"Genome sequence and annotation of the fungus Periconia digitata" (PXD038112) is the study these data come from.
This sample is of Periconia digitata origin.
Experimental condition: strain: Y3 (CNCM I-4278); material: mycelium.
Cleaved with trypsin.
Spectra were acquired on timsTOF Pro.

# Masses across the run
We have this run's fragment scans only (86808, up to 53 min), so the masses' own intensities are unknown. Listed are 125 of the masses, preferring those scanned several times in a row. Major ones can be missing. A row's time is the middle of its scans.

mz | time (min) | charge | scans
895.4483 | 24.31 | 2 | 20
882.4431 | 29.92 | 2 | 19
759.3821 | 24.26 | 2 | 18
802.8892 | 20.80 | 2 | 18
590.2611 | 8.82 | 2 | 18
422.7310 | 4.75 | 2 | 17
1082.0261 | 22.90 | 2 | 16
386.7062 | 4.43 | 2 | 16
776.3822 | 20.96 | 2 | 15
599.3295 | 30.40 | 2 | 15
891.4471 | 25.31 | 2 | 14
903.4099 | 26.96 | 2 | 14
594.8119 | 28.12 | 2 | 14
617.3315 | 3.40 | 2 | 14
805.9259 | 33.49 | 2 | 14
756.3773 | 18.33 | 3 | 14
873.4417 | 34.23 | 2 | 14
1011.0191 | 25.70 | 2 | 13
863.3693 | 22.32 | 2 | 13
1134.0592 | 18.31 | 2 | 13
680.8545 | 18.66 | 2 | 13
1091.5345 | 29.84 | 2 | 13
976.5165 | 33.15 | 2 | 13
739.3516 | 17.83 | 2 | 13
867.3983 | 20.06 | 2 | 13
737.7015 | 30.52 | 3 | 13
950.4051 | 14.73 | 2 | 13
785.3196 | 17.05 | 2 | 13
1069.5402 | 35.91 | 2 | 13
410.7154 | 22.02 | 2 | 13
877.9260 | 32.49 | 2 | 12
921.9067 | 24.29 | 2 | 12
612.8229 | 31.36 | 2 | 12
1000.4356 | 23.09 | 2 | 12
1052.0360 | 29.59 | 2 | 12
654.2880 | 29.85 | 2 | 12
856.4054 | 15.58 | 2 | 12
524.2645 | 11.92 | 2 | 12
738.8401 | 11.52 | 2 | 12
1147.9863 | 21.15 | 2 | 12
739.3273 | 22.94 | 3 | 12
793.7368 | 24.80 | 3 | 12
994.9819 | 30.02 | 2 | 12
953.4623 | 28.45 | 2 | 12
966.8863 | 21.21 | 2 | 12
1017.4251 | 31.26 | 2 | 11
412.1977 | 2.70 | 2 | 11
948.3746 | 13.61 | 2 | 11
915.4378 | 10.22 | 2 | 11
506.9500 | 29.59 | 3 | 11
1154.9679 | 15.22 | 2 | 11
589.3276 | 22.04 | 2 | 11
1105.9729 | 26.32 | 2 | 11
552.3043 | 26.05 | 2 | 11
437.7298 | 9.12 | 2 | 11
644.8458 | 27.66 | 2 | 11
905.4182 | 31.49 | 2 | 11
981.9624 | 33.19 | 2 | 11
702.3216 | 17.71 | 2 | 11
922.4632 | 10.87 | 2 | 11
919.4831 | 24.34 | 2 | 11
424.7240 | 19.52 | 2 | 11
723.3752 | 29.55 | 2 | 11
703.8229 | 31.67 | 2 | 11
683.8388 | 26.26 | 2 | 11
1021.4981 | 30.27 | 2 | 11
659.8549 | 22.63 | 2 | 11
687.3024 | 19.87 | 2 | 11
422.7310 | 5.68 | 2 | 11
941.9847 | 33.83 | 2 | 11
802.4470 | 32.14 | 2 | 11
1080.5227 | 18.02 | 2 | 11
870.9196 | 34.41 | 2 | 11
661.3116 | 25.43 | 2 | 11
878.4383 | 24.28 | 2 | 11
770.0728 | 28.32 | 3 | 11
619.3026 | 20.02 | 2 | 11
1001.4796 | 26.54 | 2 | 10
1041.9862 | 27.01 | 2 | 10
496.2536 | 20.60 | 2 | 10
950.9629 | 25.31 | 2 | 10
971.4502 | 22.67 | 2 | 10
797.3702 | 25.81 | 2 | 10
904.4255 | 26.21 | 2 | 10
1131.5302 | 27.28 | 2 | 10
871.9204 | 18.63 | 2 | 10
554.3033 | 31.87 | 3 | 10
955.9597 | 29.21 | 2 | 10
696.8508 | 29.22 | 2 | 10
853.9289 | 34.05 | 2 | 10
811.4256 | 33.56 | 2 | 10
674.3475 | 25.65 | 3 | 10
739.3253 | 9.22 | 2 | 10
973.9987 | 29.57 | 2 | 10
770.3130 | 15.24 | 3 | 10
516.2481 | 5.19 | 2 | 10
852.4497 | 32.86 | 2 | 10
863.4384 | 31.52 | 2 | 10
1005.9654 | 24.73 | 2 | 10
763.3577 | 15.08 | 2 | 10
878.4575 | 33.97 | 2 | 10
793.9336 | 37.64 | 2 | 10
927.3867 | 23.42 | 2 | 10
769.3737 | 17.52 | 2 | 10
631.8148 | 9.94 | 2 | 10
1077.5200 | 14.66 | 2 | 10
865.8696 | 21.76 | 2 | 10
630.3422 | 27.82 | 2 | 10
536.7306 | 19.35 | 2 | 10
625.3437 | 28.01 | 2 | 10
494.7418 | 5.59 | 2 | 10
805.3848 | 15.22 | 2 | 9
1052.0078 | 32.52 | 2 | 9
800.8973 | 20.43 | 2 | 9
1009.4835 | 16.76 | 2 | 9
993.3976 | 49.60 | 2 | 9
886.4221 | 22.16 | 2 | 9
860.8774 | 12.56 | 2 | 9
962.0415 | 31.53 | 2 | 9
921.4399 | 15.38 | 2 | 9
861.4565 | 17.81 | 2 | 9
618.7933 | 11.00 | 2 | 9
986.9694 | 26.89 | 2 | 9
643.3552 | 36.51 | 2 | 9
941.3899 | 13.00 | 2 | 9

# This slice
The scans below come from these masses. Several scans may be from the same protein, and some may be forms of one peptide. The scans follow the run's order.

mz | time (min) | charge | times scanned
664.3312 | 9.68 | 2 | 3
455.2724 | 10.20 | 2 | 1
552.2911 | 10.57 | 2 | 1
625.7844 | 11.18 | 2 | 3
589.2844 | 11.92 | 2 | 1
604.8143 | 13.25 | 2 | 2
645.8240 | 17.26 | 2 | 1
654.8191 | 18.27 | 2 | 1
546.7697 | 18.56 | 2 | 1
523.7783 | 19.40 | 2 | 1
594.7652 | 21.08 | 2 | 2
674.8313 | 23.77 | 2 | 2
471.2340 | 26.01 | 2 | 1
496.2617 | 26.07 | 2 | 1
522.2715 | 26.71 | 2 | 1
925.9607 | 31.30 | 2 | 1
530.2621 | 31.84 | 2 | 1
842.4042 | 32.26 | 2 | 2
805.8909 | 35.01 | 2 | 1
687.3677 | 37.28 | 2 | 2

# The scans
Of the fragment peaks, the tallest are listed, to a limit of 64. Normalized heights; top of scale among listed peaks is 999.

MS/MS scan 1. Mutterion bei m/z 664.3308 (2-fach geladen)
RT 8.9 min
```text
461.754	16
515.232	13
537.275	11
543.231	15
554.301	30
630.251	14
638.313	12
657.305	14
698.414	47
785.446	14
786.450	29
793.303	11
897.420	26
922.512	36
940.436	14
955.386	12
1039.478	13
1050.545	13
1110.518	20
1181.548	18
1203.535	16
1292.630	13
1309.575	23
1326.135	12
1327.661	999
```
Top candidate: GYGQHSPAVAAAAK
Probability correct: 99%
From: Protein kinase domain-containing protein (PDIGIT_LOCUS10960, A0A9W4UKV3)
Peak annotations: 1327.66 (precursor) | 698.41 (y8) | 922.51 (y10) | 554.30 (y12²⁺) | 897.42 (b9) | 1110.52 (b12) | 1181.55 (b13) | 461.75 (y10²⁺) | 543.23 (b5) | 630.25 (b6) | 785.45 (y9) | 1050.55 (y11) | 1039.48 (b11) | 515.23 (a5)

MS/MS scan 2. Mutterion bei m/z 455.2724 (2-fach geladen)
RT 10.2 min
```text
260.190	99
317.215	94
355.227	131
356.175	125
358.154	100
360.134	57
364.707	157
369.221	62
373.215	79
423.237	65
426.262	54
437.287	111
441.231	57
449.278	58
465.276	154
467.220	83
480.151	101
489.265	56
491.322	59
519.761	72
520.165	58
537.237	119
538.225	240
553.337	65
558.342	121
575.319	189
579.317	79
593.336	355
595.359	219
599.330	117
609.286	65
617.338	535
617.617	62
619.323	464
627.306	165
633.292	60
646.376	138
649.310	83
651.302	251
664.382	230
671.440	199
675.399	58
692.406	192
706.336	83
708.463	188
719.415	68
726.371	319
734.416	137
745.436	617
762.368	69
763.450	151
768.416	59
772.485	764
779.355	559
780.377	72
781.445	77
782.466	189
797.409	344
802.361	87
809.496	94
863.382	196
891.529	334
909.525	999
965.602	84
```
Top candidate: HTIIQVAK
Probability correct: 85%
From: Protein kinase domain-containing protein (PDIGIT_LOCUS10960, A0A9W4UKV3)
Peak annotations: 772.49 (y7) | 745.44 (b7-H2O) | 593.34 (b5) | 671.44 (y6) | 692.41 (b6) | 575.32 (b5-H2O) | 465.28 (b4) | 763.45 (b7) | 437.29 (a4) | 317.22 (y3) | 373.22 (b7-H2O²⁺)

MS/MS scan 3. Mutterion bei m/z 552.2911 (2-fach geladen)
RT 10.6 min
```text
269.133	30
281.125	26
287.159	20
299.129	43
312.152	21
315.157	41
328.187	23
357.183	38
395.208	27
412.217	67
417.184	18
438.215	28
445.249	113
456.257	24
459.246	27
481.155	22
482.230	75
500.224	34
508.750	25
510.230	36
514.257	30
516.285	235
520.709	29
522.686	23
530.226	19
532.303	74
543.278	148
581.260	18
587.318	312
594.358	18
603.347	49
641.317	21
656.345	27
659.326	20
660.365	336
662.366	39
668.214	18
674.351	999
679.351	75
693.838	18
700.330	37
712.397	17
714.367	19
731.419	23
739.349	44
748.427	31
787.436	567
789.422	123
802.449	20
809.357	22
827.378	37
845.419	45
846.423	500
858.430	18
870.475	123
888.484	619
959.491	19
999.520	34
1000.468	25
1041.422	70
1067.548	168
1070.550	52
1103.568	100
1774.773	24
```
Top candidate: NTTLSAAAQAR
Probability correct: 99%
From: Protein kinase domain-containing protein (PDIGIT_LOCUS10960, A0A9W4UKV3)
Peak annotations: 674.35 (y7) | 888.48 (y9) | 787.44 (y8) | 587.32 (y6) | 516.29 (y5) | 543.28 (precursor-H2O²⁺) | 870.48 (y9-H2O) | 445.25 (y4) | 1103.57 (precursor) | 412.22 (b4-H2O) | 299.13 (b3-H2O) | 357.18 (y3-NH3) | 500.22 (b5-NH3) | 656.35 (y7-H2O) | 641.32 (b7-H2O) | 659.33 (b7) | 858.43 (b9)

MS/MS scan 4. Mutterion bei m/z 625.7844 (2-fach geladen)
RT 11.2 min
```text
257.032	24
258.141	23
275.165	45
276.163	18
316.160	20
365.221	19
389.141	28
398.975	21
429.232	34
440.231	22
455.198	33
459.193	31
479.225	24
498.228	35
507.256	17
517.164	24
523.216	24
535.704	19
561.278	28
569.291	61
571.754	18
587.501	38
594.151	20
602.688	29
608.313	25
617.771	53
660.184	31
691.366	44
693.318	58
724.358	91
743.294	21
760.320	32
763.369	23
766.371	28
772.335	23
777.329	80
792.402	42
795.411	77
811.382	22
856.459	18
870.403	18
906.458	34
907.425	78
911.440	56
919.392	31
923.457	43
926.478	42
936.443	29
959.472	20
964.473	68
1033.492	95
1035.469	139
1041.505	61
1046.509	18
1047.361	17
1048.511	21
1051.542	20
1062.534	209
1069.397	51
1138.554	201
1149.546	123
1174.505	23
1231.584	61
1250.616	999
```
Top candidate: SQGADVSAMEQK
Probability correct: 90%
From: Protein kinase domain-containing protein (PDIGIT_LOCUS10960, A0A9W4UKV3)
Peak annotations: 1035.47 (y10) | 907.43 (y8) | 693.32 (y6) | 792.40 (y7) | 258.14 (y2-NH3)

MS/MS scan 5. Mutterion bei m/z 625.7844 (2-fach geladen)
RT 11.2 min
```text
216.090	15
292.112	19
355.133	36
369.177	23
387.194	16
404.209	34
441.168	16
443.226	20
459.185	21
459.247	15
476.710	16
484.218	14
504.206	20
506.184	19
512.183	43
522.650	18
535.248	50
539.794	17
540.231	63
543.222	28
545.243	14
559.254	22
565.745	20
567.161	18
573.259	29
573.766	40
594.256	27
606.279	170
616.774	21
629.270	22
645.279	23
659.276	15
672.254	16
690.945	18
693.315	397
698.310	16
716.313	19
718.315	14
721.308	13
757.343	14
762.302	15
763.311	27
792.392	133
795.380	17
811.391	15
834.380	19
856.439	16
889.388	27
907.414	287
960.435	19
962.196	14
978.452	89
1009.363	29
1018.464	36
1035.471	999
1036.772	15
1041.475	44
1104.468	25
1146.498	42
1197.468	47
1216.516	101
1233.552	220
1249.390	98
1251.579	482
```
The same precursor as scan 4 and at about the same time. Recurring here: that scan's y6, y7, y8 and y10.
Top candidate: SQGADVSAMEQK
Probability correct: 99%
From: Protein kinase domain-containing protein (PDIGIT_LOCUS10960, A0A9W4UKV3)
Peak annotations: 1035.47 (y10) | 693.32 (y6) | 907.41 (y8) | 606.28 (y5) | 792.39 (y7) | 978.45 (y9) | 540.23 (b6-H2O) | 535.25 (y4) | 1146.50 (y11-NH3) | 573.77 (y11-NH3²⁺) | 1018.46 (y10-NH3) | 404.21 (y3) | 573.26 (y11-H2O²⁺) | 889.39 (y8-H2O) | 1104.47 (b11) | 645.28 (b7) | 616.77 (precursor-H2O²⁺) | 459.19 (b5) | 716.31 (b8) | 960.44 (y9-H2O) | 698.31 (b8-H2O) | 441.17 (b5-H2O) | 387.19 (y3-NH3)

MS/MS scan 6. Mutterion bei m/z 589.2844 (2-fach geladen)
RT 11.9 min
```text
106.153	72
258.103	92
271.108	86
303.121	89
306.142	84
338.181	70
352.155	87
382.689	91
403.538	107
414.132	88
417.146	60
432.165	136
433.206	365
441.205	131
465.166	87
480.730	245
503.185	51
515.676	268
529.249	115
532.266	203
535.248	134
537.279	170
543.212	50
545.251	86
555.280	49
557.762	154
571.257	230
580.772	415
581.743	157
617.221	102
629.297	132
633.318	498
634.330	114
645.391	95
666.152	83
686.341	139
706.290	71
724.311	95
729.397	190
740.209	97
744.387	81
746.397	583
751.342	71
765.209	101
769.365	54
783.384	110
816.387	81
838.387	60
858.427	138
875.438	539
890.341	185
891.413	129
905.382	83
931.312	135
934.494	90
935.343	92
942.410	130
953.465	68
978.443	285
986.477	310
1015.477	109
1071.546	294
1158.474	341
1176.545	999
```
Top candidate: SSQELTVEER
Probability correct: 99%
From: GPI inositol-deacylase (PDIGIT_LOCUS13938, A0A9W4UUS9)
Peak annotations: 746.40 (y6) | 875.44 (y7) | 633.32 (y5) | 580.77 (precursor-NH3²⁺) | 433.21 (y3) | 986.48 (y8-NH3) | 532.27 (y4) | 432.17 (b4) | 545.25 (b5)

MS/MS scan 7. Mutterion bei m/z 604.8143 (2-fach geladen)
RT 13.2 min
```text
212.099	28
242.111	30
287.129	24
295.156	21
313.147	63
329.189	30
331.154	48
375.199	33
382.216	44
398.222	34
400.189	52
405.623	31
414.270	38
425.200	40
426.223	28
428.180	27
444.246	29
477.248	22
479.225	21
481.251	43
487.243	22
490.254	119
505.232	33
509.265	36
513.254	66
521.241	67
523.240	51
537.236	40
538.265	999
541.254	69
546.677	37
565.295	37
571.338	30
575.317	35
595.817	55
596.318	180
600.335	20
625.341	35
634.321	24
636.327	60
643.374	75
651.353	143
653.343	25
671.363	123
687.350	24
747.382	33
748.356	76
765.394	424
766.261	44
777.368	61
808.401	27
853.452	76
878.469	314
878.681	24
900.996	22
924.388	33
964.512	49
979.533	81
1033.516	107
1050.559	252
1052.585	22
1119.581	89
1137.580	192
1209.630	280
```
Top candidate: ASATLNIPHER
Probability correct: 99%
From: GPI inositol-deacylase (PDIGIT_LOCUS13938, A0A9W4UUS9)
Peak annotations: 538.27 (y4) | 765.39 (y6) | 878.47 (y7) | 1050.56 (y9) | 1137.58 (y10) | 596.32 (precursor-NH3²⁺) | 651.35 (y5) | 671.36 (b7) | 1033.52 (y9-NH3) | 1119.58 (y10-H2O) | 979.53 (y8) | 748.36 (y6-NH3) | 643.37 (a7) | 541.25 (b6-NH3) | 521.24 (y4-NH3) | 313.15 (b4-H2O) | 595.82 (precursor-H2O²⁺) | 331.15 (b4) | 481.25 (y8-H2O²⁺) | 747.38 (y6-H2O) | 444.25 (b5) | 426.22 (b5-H2O) | 212.10 (b3-H2O) | 653.34 (b7-H2O) | 634.32 (y5-NH3) | 287.13 (y2-NH3)

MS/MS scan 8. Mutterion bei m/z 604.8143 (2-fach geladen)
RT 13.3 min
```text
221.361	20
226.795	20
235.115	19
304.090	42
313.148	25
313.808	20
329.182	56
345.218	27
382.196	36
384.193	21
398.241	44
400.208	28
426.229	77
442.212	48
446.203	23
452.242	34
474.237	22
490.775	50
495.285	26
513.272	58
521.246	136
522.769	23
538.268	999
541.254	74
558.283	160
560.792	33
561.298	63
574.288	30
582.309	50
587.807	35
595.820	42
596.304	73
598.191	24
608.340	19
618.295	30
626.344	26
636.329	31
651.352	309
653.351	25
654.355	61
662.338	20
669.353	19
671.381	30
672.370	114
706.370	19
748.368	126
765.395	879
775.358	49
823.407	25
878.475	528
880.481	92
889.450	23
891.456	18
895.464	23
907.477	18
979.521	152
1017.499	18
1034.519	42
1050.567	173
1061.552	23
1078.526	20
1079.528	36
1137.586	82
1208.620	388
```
The same precursor as scan 7 and at about the same time. Recurring here: that scan's y4, y5, y6, y7, y8, y9 and y10.
Top candidate: ASATLNIPHER
Probability correct: 99%
From: GPI inositol-deacylase (PDIGIT_LOCUS13938, A0A9W4UUS9)
Peak annotations: 538.27 (y4) | 765.40 (y6) | 878.48 (y7) | 1208.62 (precursor) | 651.35 (y5) | 1050.57 (y9) | 558.28 (b6) | 979.52 (y8) | 521.25 (y4-NH3) | 748.37 (y6-NH3) | 1137.59 (y10) | 426.23 (b5-H2O) | 541.25 (b6-NH3) | 596.30 (precursor-NH3²⁺) | 329.18 (internal TLN) | 1034.52 (b10) | 595.82 (precursor-H2O²⁺) | 560.79 (y10-NH3²⁺) | 653.35 (b7-H2O) | 313.15 (b4-H2O) | 235.12 (internal PH) | 1017.50 (b10-NH3)

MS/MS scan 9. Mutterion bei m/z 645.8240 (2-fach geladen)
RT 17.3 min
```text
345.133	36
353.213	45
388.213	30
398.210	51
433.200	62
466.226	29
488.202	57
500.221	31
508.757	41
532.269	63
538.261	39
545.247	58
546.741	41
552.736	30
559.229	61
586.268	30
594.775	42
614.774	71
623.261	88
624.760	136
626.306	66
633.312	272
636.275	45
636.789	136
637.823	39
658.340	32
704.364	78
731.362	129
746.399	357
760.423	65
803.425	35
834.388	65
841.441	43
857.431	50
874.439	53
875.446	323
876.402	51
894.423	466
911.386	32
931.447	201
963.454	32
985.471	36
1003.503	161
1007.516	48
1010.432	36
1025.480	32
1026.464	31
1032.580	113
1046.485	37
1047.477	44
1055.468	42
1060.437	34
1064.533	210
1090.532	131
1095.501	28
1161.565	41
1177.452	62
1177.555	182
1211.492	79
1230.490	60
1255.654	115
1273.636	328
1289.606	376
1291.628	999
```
Against scan 6, the neutral mass is about 113.08 Da heavier. The peaks in common include scan 6's y3, y4, y5, y6 and y7. Shifted by that mass: scan 6's b4 to 545.25 (b5 here), b5 to 658.34 (b6 here).
Top candidate: LSSQELTVEER
Probability correct: 99%
From: GPI inositol-deacylase (PDIGIT_LOCUS13938, A0A9W4UUS9)
Peak annotations: 746.40 (y6) | 875.45 (y7) | 633.31 (y5) | 1177.56 (y10) | 1003.50 (y8) | 1090.53 (y9) | 532.27 (y4) | 433.20 (y3) | 545.25 (b5) | 398.21 (b4-H2O) | 857.43 (y7-H2O) | 841.44 (b8-NH3) | 985.47 (y8-H2O) | 658.34 (b6)

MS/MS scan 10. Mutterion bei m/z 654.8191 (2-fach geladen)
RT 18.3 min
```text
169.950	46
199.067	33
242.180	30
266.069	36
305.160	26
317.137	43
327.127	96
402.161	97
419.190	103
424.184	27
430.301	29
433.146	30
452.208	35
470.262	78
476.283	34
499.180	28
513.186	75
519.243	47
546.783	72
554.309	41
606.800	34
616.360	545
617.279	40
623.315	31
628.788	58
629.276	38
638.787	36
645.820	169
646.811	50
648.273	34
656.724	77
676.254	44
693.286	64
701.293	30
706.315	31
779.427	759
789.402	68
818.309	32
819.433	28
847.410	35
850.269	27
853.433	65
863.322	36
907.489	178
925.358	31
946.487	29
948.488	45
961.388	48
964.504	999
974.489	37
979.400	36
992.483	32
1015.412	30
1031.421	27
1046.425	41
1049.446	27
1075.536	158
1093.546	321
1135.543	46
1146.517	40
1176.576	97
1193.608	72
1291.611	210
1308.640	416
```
Top candidate: DTQGQYGEVAIK
Probability correct: 99%
From: Protein kinase domain-containing protein (PDIGIT_LOCUS10960, A0A9W4UKV3)
Peak annotations: 964.50 (y9) | 779.43 (y7) | 616.36 (y6) | 1308.64 (precursor) | 907.49 (y8) | 645.82 (precursor-H2O²⁺) | 1075.54 (y10-NH3) | 402.16 (b4) | 1176.58 (y11-NH3) | 327.13 (b3-H2O) | 513.19 (b5-NH3) | 546.78 (y10²⁺) | 1193.61 (y11) | 693.29 (b6) | 961.39 (b9-NH3) | 676.25 (b6-NH3) | 946.49 (y9-H2O) | 430.30 (y4) | 1049.45 (b10)

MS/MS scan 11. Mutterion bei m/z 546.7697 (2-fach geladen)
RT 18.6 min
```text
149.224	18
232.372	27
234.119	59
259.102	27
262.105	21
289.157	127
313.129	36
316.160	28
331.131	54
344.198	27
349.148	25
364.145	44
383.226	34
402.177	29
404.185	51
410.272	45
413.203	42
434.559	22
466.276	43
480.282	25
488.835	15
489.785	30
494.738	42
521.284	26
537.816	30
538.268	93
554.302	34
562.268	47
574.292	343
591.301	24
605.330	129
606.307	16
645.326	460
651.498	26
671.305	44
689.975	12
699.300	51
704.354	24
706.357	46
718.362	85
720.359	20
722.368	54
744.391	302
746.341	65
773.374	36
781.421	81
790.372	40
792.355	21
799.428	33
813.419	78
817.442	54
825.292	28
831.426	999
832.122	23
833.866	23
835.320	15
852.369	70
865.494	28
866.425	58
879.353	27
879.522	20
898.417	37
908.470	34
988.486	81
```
Top candidate: NFSVAAVDNR
Probability correct: 99%
From: Protein kinase domain-containing protein (PDIGIT_LOCUS10960, A0A9W4UKV3)
Peak annotations: 831.43 (y8) | 645.33 (y6) | 574.29 (y5) | 744.39 (y7) | 289.16 (y2) | 813.42 (y8-H2O) | 234.12 (a2) | 404.19 (y3) | 349.15 (b3)

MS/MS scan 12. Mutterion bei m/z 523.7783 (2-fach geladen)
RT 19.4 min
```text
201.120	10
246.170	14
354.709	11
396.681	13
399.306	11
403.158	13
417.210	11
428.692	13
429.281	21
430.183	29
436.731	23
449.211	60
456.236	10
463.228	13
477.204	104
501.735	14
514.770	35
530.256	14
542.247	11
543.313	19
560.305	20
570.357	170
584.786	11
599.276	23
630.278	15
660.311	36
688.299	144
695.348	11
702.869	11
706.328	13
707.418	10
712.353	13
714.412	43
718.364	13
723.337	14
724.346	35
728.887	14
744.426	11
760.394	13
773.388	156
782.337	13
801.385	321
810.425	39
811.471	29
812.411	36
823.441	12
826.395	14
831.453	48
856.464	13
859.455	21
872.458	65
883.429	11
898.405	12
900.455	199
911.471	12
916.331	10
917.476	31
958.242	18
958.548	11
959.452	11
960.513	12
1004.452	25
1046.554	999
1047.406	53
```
Top candidate: (-17.03)-QLDHPNIVK
Probability correct: 40%
From: Protein kinase domain-containing protein (PDIGIT_LOCUS10960, A0A9W4UKV3), if the peptide is right
Peak annotations: 1046.55 (precursor) | 801.39 (b7) | 900.46 (b8) | 570.36 (y5) | 773.39 (a7) | 688.30 (b6) | 477.20 (b4) | 872.46 (a8) | 449.21 (a4) | 660.31 (a6) | 514.77 (precursor-H2O²⁺) | 463.23 (internal LDHP) | 883.43 (b8-NH3) | 707.42 (y6)

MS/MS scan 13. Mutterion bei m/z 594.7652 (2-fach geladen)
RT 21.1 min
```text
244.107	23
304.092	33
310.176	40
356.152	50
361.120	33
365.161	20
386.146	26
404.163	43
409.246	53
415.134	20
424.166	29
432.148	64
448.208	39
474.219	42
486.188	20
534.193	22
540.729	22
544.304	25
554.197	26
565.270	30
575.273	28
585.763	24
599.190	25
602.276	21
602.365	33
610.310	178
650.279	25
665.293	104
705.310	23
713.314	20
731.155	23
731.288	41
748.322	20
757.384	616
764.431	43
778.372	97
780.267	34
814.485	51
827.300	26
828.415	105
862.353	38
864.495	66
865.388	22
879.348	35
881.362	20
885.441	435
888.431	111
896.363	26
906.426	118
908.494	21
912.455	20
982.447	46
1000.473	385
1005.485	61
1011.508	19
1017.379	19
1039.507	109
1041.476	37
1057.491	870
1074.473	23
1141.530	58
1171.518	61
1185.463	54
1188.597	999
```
Top candidate: MGDGAFSNVYK
Probability correct: 99%
From: Protein kinase domain-containing protein (PDIGIT_LOCUS10960, A0A9W4UKV3)
Peak annotations: 1057.49 (y10) | 757.38 (y6) | 885.44 (y8) | 1000.47 (y9) | 610.31 (y5) | 828.42 (y7) | 432.15 (b5) | 409.25 (y3) | 982.45 (y9-H2O) | 310.18 (y2) | 862.35 (b9-NH3) | 879.35 (b9) | 361.12 (b4) | 304.09 (b3) | 585.76 (precursor-H2O²⁺)

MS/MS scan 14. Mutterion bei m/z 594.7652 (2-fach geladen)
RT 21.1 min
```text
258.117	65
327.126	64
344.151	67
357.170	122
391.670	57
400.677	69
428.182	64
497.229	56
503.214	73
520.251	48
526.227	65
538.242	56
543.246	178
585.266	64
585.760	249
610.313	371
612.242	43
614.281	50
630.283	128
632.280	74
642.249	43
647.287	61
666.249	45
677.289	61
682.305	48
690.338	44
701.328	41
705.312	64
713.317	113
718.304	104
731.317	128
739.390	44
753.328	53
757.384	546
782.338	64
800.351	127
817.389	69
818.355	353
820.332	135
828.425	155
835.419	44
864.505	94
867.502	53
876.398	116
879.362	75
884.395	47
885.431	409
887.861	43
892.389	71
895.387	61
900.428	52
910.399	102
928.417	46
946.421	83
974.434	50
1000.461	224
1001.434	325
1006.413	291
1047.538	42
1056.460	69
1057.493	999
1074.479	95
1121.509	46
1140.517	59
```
The same precursor as scan 13 and at about the same time. Recurring here: scan 13's b9, y5, y6, y7, y8, y9 and y10.
Top candidate: MGDGAFSNVYK
Probability correct: 99%
From: Protein kinase domain-containing protein (PDIGIT_LOCUS10960, A0A9W4UKV3)
Peak annotations: 1057.49 (y10) | 757.38 (y6) | 885.43 (y8) | 610.31 (y5) | 585.76 (precursor-H2O²⁺) | 1000.46 (y9) | 828.43 (y7) | 879.36 (b9) | 520.25 (y10-H2O²⁺) | 666.25 (b7) | 739.39 (y6-H2O)

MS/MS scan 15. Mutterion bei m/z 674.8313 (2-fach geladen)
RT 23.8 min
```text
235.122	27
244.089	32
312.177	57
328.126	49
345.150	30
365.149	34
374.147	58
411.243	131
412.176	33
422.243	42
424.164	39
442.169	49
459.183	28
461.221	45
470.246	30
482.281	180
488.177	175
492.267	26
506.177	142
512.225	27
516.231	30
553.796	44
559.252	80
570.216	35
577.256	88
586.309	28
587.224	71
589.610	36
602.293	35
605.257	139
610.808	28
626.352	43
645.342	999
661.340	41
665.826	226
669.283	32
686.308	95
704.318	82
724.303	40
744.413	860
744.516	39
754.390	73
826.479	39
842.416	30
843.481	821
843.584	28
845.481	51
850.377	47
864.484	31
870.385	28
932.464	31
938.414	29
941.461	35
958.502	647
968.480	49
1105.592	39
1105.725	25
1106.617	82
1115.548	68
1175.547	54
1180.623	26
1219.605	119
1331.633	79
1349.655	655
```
Top candidate: ENFDVVYAVHR
Probability correct: 99%
From: Protein kinase domain-containing protein (PDIGIT_LOCUS10960, A0A9W4UKV3)
Peak annotations: 645.34 (y5) | 744.41 (y6) | 843.48 (y7) | 958.50 (y8) | 665.83 (precursor-H2O²⁺) | 482.28 (y4) | 488.18 (b4-H2O) | 506.18 (b4) | 605.26 (b5) | 411.24 (y3) | 1219.61 (y10) | 686.31 (b6-H2O) | 577.26 (a5) | 704.32 (b6) | 312.18 (y2) | 422.24 (y7²⁺) | 1105.59 (y9) | 941.46 (y8-NH3) | 244.09 (b2) | 938.41 (b8)

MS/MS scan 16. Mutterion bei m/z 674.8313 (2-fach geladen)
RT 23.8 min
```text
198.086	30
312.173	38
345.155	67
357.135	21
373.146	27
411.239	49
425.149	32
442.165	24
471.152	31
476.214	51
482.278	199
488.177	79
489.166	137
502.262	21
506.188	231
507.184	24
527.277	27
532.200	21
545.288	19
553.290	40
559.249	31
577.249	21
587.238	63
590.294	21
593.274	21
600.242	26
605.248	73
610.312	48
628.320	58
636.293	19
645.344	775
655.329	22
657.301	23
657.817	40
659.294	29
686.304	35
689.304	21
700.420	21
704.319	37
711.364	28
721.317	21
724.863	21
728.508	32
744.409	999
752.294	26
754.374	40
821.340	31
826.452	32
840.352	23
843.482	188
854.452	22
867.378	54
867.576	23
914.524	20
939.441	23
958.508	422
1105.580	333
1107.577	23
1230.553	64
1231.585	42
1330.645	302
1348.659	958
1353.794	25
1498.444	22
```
Same precursor as scan 15 and at about the same time. Recurring here: scan 15's y2, y3, y4, y5, y6, y7, y8 and y9.
Top candidate: ENFDVVYAVHR
Probability correct: 99%
From: Protein kinase domain-containing protein (PDIGIT_LOCUS10960, A0A9W4UKV3)
Peak annotations: 744.41 (y6) | 1348.66 (precursor) | 645.34 (y5) | 958.51 (y8) | 1105.58 (y9) | 506.19 (b4) | 482.28 (y4) | 843.48 (y7) | 489.17 (b4-NH3) | 488.18 (b4-H2O) | 605.25 (b5) | 587.24 (b5-H2O) | 628.32 (y5-NH3) | 867.38 (b7) | 476.21 (internal NFDV) | 411.24 (y3) | 610.31 (y10²⁺) | 553.29 (y9²⁺) | 312.17 (y2) | 704.32 (b6) | 686.30 (b6-H2O) | 826.45 (y7-NH3) | 373.15 (b3-H2O)

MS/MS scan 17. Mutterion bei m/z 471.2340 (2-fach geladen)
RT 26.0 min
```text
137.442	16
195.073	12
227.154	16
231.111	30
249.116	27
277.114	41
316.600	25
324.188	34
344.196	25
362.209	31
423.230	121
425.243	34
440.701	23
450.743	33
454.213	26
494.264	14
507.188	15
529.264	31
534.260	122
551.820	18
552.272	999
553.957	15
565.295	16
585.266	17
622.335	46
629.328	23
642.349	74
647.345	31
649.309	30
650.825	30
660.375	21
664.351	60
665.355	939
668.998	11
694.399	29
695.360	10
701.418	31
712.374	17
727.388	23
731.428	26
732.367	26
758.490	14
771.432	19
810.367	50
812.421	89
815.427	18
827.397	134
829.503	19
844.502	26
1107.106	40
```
Top candidate: EFIETFR
Probability correct: 99%
From: Transcription initiation factor TFIID subunit 12 domain-containing protein (PDIGIT_LOCUS7682, A0A9W4UEA7)
Peak annotations: 552.27 (y4) | 665.36 (y5) | 534.26 (y4-H2O) | 423.23 (y3) | 812.42 (y6) | 277.11 (b2) | 647.35 (y5-H2O)

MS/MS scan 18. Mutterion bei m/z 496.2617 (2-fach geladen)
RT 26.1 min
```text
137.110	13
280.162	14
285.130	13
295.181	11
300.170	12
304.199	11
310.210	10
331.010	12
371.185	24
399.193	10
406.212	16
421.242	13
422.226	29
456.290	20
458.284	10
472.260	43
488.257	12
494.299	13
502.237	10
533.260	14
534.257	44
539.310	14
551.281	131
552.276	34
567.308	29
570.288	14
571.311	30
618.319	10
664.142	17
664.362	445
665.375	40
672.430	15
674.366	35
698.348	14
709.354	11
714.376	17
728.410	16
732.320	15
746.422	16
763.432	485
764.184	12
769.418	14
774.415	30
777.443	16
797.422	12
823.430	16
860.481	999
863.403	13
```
Top candidate: MPVIEQFK
Probability correct: 99%
From: Protein kinase domain-containing protein (PDIGIT_LOCUS10960, A0A9W4UKV3)
Peak annotations: 860.48 (y7) | 763.43 (y6) | 664.36 (y5) | 551.28 (y4) | 534.26 (y4-NH3) | 552.28 (b5-H2O) | 422.23 (y7-NH3²⁺) | 567.31 (internal PVIEQ) | 714.38 (internal PVIEQF) | 698.35 (b6) | 570.29 (b5) | 533.26 (y4-H2O) | 300.17 (a3) | 310.21 (internal PVI)

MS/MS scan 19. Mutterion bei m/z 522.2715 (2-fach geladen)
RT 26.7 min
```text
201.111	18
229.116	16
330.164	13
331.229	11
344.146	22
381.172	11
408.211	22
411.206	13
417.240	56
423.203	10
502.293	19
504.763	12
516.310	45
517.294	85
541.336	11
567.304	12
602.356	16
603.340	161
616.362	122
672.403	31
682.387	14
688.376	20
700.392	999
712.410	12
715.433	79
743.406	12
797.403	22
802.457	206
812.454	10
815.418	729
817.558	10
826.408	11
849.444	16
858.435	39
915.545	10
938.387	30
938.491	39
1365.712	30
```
Top candidate: DIDPSVLER
Probability correct: 99%
From: Protein kinase domain-containing protein (PDIGIT_LOCUS10960, A0A9W4UKV3)
Peak annotations: 700.39 (y6) | 815.42 (y7) | 603.34 (y5) | 417.24 (y3) | 516.31 (y4) | 408.21 (y7²⁺) | 797.40 (y7-H2O) | 344.15 (b3) | 229.12 (b2) | 682.39 (y6-H2O)
Likely interfering peptide: ELSVVGEALK/2 at m/z 522.80, with 330.16 (b3) | 331.23 (y3) | 517.29 (y5) | 616.36 (y6) | 715.43 (y7) | 802.46 (y8) | 915.55 (y9)

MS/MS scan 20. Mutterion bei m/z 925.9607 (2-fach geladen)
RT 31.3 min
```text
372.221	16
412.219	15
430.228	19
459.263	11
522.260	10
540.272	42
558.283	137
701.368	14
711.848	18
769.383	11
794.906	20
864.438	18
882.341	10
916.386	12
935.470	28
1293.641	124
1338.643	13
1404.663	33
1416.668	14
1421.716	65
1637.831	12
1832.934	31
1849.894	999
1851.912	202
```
Top candidate: SAGTLQPNFAYLESPGAK
Probability correct: 90%
From: Protein kinase domain-containing protein (PDIGIT_LOCUS10960, A0A9W4UKV3)
Peak annotations: 558.28 (b6) | 1293.64 (y12) | 1421.72 (y13) | 540.27 (b6-H2O) | 1404.66 (y13-NH3) | 935.47 (y9) | 430.23 (b5) | 864.44 (y8) | 372.22 (y4) | 412.22 (b5-H2O) | 459.26 (y5) | 769.38 (b8)

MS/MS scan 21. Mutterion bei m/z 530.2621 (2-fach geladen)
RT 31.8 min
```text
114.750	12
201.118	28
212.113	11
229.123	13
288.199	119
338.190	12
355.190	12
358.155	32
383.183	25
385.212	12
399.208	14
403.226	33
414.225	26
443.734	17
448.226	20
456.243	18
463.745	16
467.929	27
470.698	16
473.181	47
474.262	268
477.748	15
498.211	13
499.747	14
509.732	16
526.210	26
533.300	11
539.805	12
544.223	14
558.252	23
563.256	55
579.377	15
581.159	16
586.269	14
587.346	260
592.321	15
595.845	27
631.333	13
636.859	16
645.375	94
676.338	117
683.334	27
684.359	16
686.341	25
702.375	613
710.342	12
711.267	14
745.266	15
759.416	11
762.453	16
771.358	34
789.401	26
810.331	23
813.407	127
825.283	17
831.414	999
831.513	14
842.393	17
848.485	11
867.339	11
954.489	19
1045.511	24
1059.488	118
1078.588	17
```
Top candidate: DLEDIADLR
Probability correct: 99%
From: GPI inositol-deacylase (PDIGIT_LOCUS13938, A0A9W4UUS9)
Peak annotations: 831.41 (y7) | 702.38 (y6) | 474.26 (y4) | 587.35 (y5) | 813.41 (y7-H2O) | 288.20 (y2) | 473.18 (b4) | 403.23 (y3) | 358.16 (b3) | 201.12 (a2) | 456.24 (y4-H2O) | 684.36 (y6-H2O) | 463.75 (y8-H2O²⁺) | 586.27 (b5) | 229.12 (y4-NH3²⁺) | 385.21 (y3-H2O)

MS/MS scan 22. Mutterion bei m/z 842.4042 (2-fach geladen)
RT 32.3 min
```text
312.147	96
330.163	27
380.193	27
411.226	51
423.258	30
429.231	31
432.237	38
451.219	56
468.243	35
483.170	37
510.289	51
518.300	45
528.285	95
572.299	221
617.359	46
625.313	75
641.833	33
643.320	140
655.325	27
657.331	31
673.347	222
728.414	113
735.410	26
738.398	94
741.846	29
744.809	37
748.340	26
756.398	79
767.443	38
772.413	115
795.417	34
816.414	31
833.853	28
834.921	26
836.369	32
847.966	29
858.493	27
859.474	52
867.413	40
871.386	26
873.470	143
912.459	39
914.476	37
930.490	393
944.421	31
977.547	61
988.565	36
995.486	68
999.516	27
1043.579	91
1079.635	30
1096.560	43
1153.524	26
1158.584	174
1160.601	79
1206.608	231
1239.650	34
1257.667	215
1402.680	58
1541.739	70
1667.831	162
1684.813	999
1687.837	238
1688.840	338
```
Top candidate: no peptide assigned

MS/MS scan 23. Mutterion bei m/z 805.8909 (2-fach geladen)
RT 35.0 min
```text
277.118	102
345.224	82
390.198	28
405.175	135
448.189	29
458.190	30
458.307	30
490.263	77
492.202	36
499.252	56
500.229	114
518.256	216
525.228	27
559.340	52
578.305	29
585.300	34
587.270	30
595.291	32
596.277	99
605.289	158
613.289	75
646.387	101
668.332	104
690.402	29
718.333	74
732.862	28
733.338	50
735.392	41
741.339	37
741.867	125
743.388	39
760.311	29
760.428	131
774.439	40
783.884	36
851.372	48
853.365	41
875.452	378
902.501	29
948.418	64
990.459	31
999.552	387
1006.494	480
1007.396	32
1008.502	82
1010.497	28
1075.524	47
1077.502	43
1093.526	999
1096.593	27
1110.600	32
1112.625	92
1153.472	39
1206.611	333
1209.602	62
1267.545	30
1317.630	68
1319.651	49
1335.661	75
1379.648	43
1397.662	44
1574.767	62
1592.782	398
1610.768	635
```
Top candidate: GAFELSMDNSTLLGR
Probability correct: 99%
From: Protein kinase domain-containing protein (PDIGIT_LOCUS10960, A0A9W4UKV3)
Peak annotations: 1093.53 (y10) | 1006.49 (y9) | 875.45 (y8) | 1206.61 (y11) | 518.26 (b5) | 605.29 (b6) | 405.18 (b4) | 760.43 (y7) | 741.87 (y13²⁺) | 668.33 (y12²⁺) | 277.12 (internal FE) | 646.39 (y6) | 345.22 (y3) | 490.26 (a5) | 1335.66 (y12) | 1317.63 (y12-H2O) | 1075.52 (y10-H2O) | 1379.65 (b13) | 1153.47 (b11) | 595.29 (y11-NH3²⁺) | 458.31 (y4) | 390.20 (internal FEL) | 732.86 (y13-H2O²⁺)

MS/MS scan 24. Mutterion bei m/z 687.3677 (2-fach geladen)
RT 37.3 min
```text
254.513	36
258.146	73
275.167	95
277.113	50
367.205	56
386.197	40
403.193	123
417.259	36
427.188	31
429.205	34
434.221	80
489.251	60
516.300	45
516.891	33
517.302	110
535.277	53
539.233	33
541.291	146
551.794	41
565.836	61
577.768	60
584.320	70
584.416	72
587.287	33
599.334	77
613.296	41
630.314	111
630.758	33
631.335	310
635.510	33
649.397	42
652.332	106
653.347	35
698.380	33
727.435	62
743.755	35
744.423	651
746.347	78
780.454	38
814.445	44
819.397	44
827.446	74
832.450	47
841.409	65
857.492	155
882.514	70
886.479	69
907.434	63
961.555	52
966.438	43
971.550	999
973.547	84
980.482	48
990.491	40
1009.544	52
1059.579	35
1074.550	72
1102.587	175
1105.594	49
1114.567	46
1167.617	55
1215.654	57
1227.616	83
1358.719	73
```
Top candidate: ASLMNLLDLQQK
Probability correct: 99%
From: GPI inositol-deacylase (PDIGIT_LOCUS13938, A0A9W4UUS9)
Peak annotations: 971.55 (y8) | 744.42 (y6) | 631.34 (y5) | 1102.59 (y9) | 857.49 (y7) | 403.19 (b4) | 630.31 (b6) | 275.17 (y2) | 1227.62 (b11) | 599.33 (y10-H2O²⁺) | 258.15 (y2-NH3) | 841.41 (b8-NH3) | 1215.65 (y10) | 516.30 (y4) | 551.79 (y9²⁺) | 613.30 (b6-NH3) | 386.20 (y3-NH3)

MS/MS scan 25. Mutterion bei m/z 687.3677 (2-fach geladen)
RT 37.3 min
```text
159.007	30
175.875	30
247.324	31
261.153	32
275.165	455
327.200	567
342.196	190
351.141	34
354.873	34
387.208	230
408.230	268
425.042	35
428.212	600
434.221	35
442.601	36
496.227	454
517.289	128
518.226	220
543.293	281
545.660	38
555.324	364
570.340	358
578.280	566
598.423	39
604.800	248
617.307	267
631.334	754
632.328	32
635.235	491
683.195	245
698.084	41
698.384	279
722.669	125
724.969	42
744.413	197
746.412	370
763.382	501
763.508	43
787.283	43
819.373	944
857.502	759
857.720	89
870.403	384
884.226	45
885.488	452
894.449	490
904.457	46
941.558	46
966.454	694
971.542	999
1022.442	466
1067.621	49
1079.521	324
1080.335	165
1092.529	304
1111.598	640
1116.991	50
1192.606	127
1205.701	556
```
Same precursor as scan 24 and at about the same time. The peaks in common include that scan's y5, y6 and y7.
Top candidate: ASLMNLLDLQQK
Probability correct: 90%
From: GPI inositol-deacylase (PDIGIT_LOCUS13938, A0A9W4UUS9)
Peak annotations: 971.54 (b9) | 857.50 (y7) | 631.33 (y5) | 543.29 (y9-NH3²⁺) | 744.41 (y6)

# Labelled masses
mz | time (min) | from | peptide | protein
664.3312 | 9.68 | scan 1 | GYGQHSPAVAAAAK | Protein kinase domain-containing protein (A0A9W4UKV3)
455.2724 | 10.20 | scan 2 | HTIIQVAK | Protein kinase domain-containing protein (A0A9W4UKV3)
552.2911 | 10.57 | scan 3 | NTTLSAAAQAR | Protein kinase domain-containing protein (A0A9W4UKV3)
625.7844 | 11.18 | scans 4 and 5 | SQGADVSAMEQK | Protein kinase domain-containing protein (A0A9W4UKV3)
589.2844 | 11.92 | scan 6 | SSQELTVEER | GPI inositol-deacylase (A0A9W4UUS9)
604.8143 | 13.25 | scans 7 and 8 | ASATLNIPHER | GPI inositol-deacylase (A0A9W4UUS9)
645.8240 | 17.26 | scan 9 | LSSQELTVEER | GPI inositol-deacylase (A0A9W4UUS9)
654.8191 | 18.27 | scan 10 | DTQGQYGEVAIK | Protein kinase domain-containing protein (A0A9W4UKV3)
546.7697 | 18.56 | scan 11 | NFSVAAVDNR | Protein kinase domain-containing protein (A0A9W4UKV3)
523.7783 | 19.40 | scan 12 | (-17.03)-QLDHPNIVK (only a guess) | Protein kinase domain-containing protein (A0A9W4UKV3), if the peptide is right
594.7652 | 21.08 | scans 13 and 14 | MGDGAFSNVYK | Protein kinase domain-containing protein (A0A9W4UKV3)
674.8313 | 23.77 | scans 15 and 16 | ENFDVVYAVHR | Protein kinase domain-containing protein (A0A9W4UKV3)
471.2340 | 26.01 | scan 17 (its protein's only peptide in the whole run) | EFIETFR | Transcription initiation factor TFIID subunit 12 domain-containing protein (A0A9W4UEA7) (rests on one peptide)
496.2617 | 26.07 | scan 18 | MPVIEQFK | Protein kinase domain-containing protein (A0A9W4UKV3)
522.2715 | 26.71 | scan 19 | DIDPSVLER | Protein kinase domain-containing protein (A0A9W4UKV3)
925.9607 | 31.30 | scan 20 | SAGTLQPNFAYLESPGAK | Protein kinase domain-containing protein (A0A9W4UKV3)
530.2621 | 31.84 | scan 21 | DLEDIADLR | GPI inositol-deacylase (A0A9W4UUS9)
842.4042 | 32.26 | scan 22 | unknown | -
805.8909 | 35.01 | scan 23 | GAFELSMDNSTLLGR | Protein kinase domain-containing protein (A0A9W4UKV3)
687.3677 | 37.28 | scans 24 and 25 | ASLMNLLDLQQK | GPI inositol-deacylase (A0A9W4UUS9)

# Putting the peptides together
- Scans 1, 2, 3, 4, 5, 10, 11, 13, 14, 15, 16, 18, 19, 20 and 23: 12 peptides of Protein kinase domain-containing protein (PDIGIT_LOCUS10960, A0A9W4UKV3). These scans cover residues 24-31, 88-97, 130-138, 165-175, 178-189, 278-285, 488-505, 519-529, 586-597, 600-610, 620-633 and 640-654 of its 670 residues. Scan 12 may belong here too.
- Scans 6, 7, 8, 9, 21, 24 and 25: 5 peptides of GPI inositol-deacylase (PDIGIT_LOCUS13938, A0A9W4UUS9). These scans cover residues 219-229, 562-570, 708-718 and 755-766 of its 820 residues.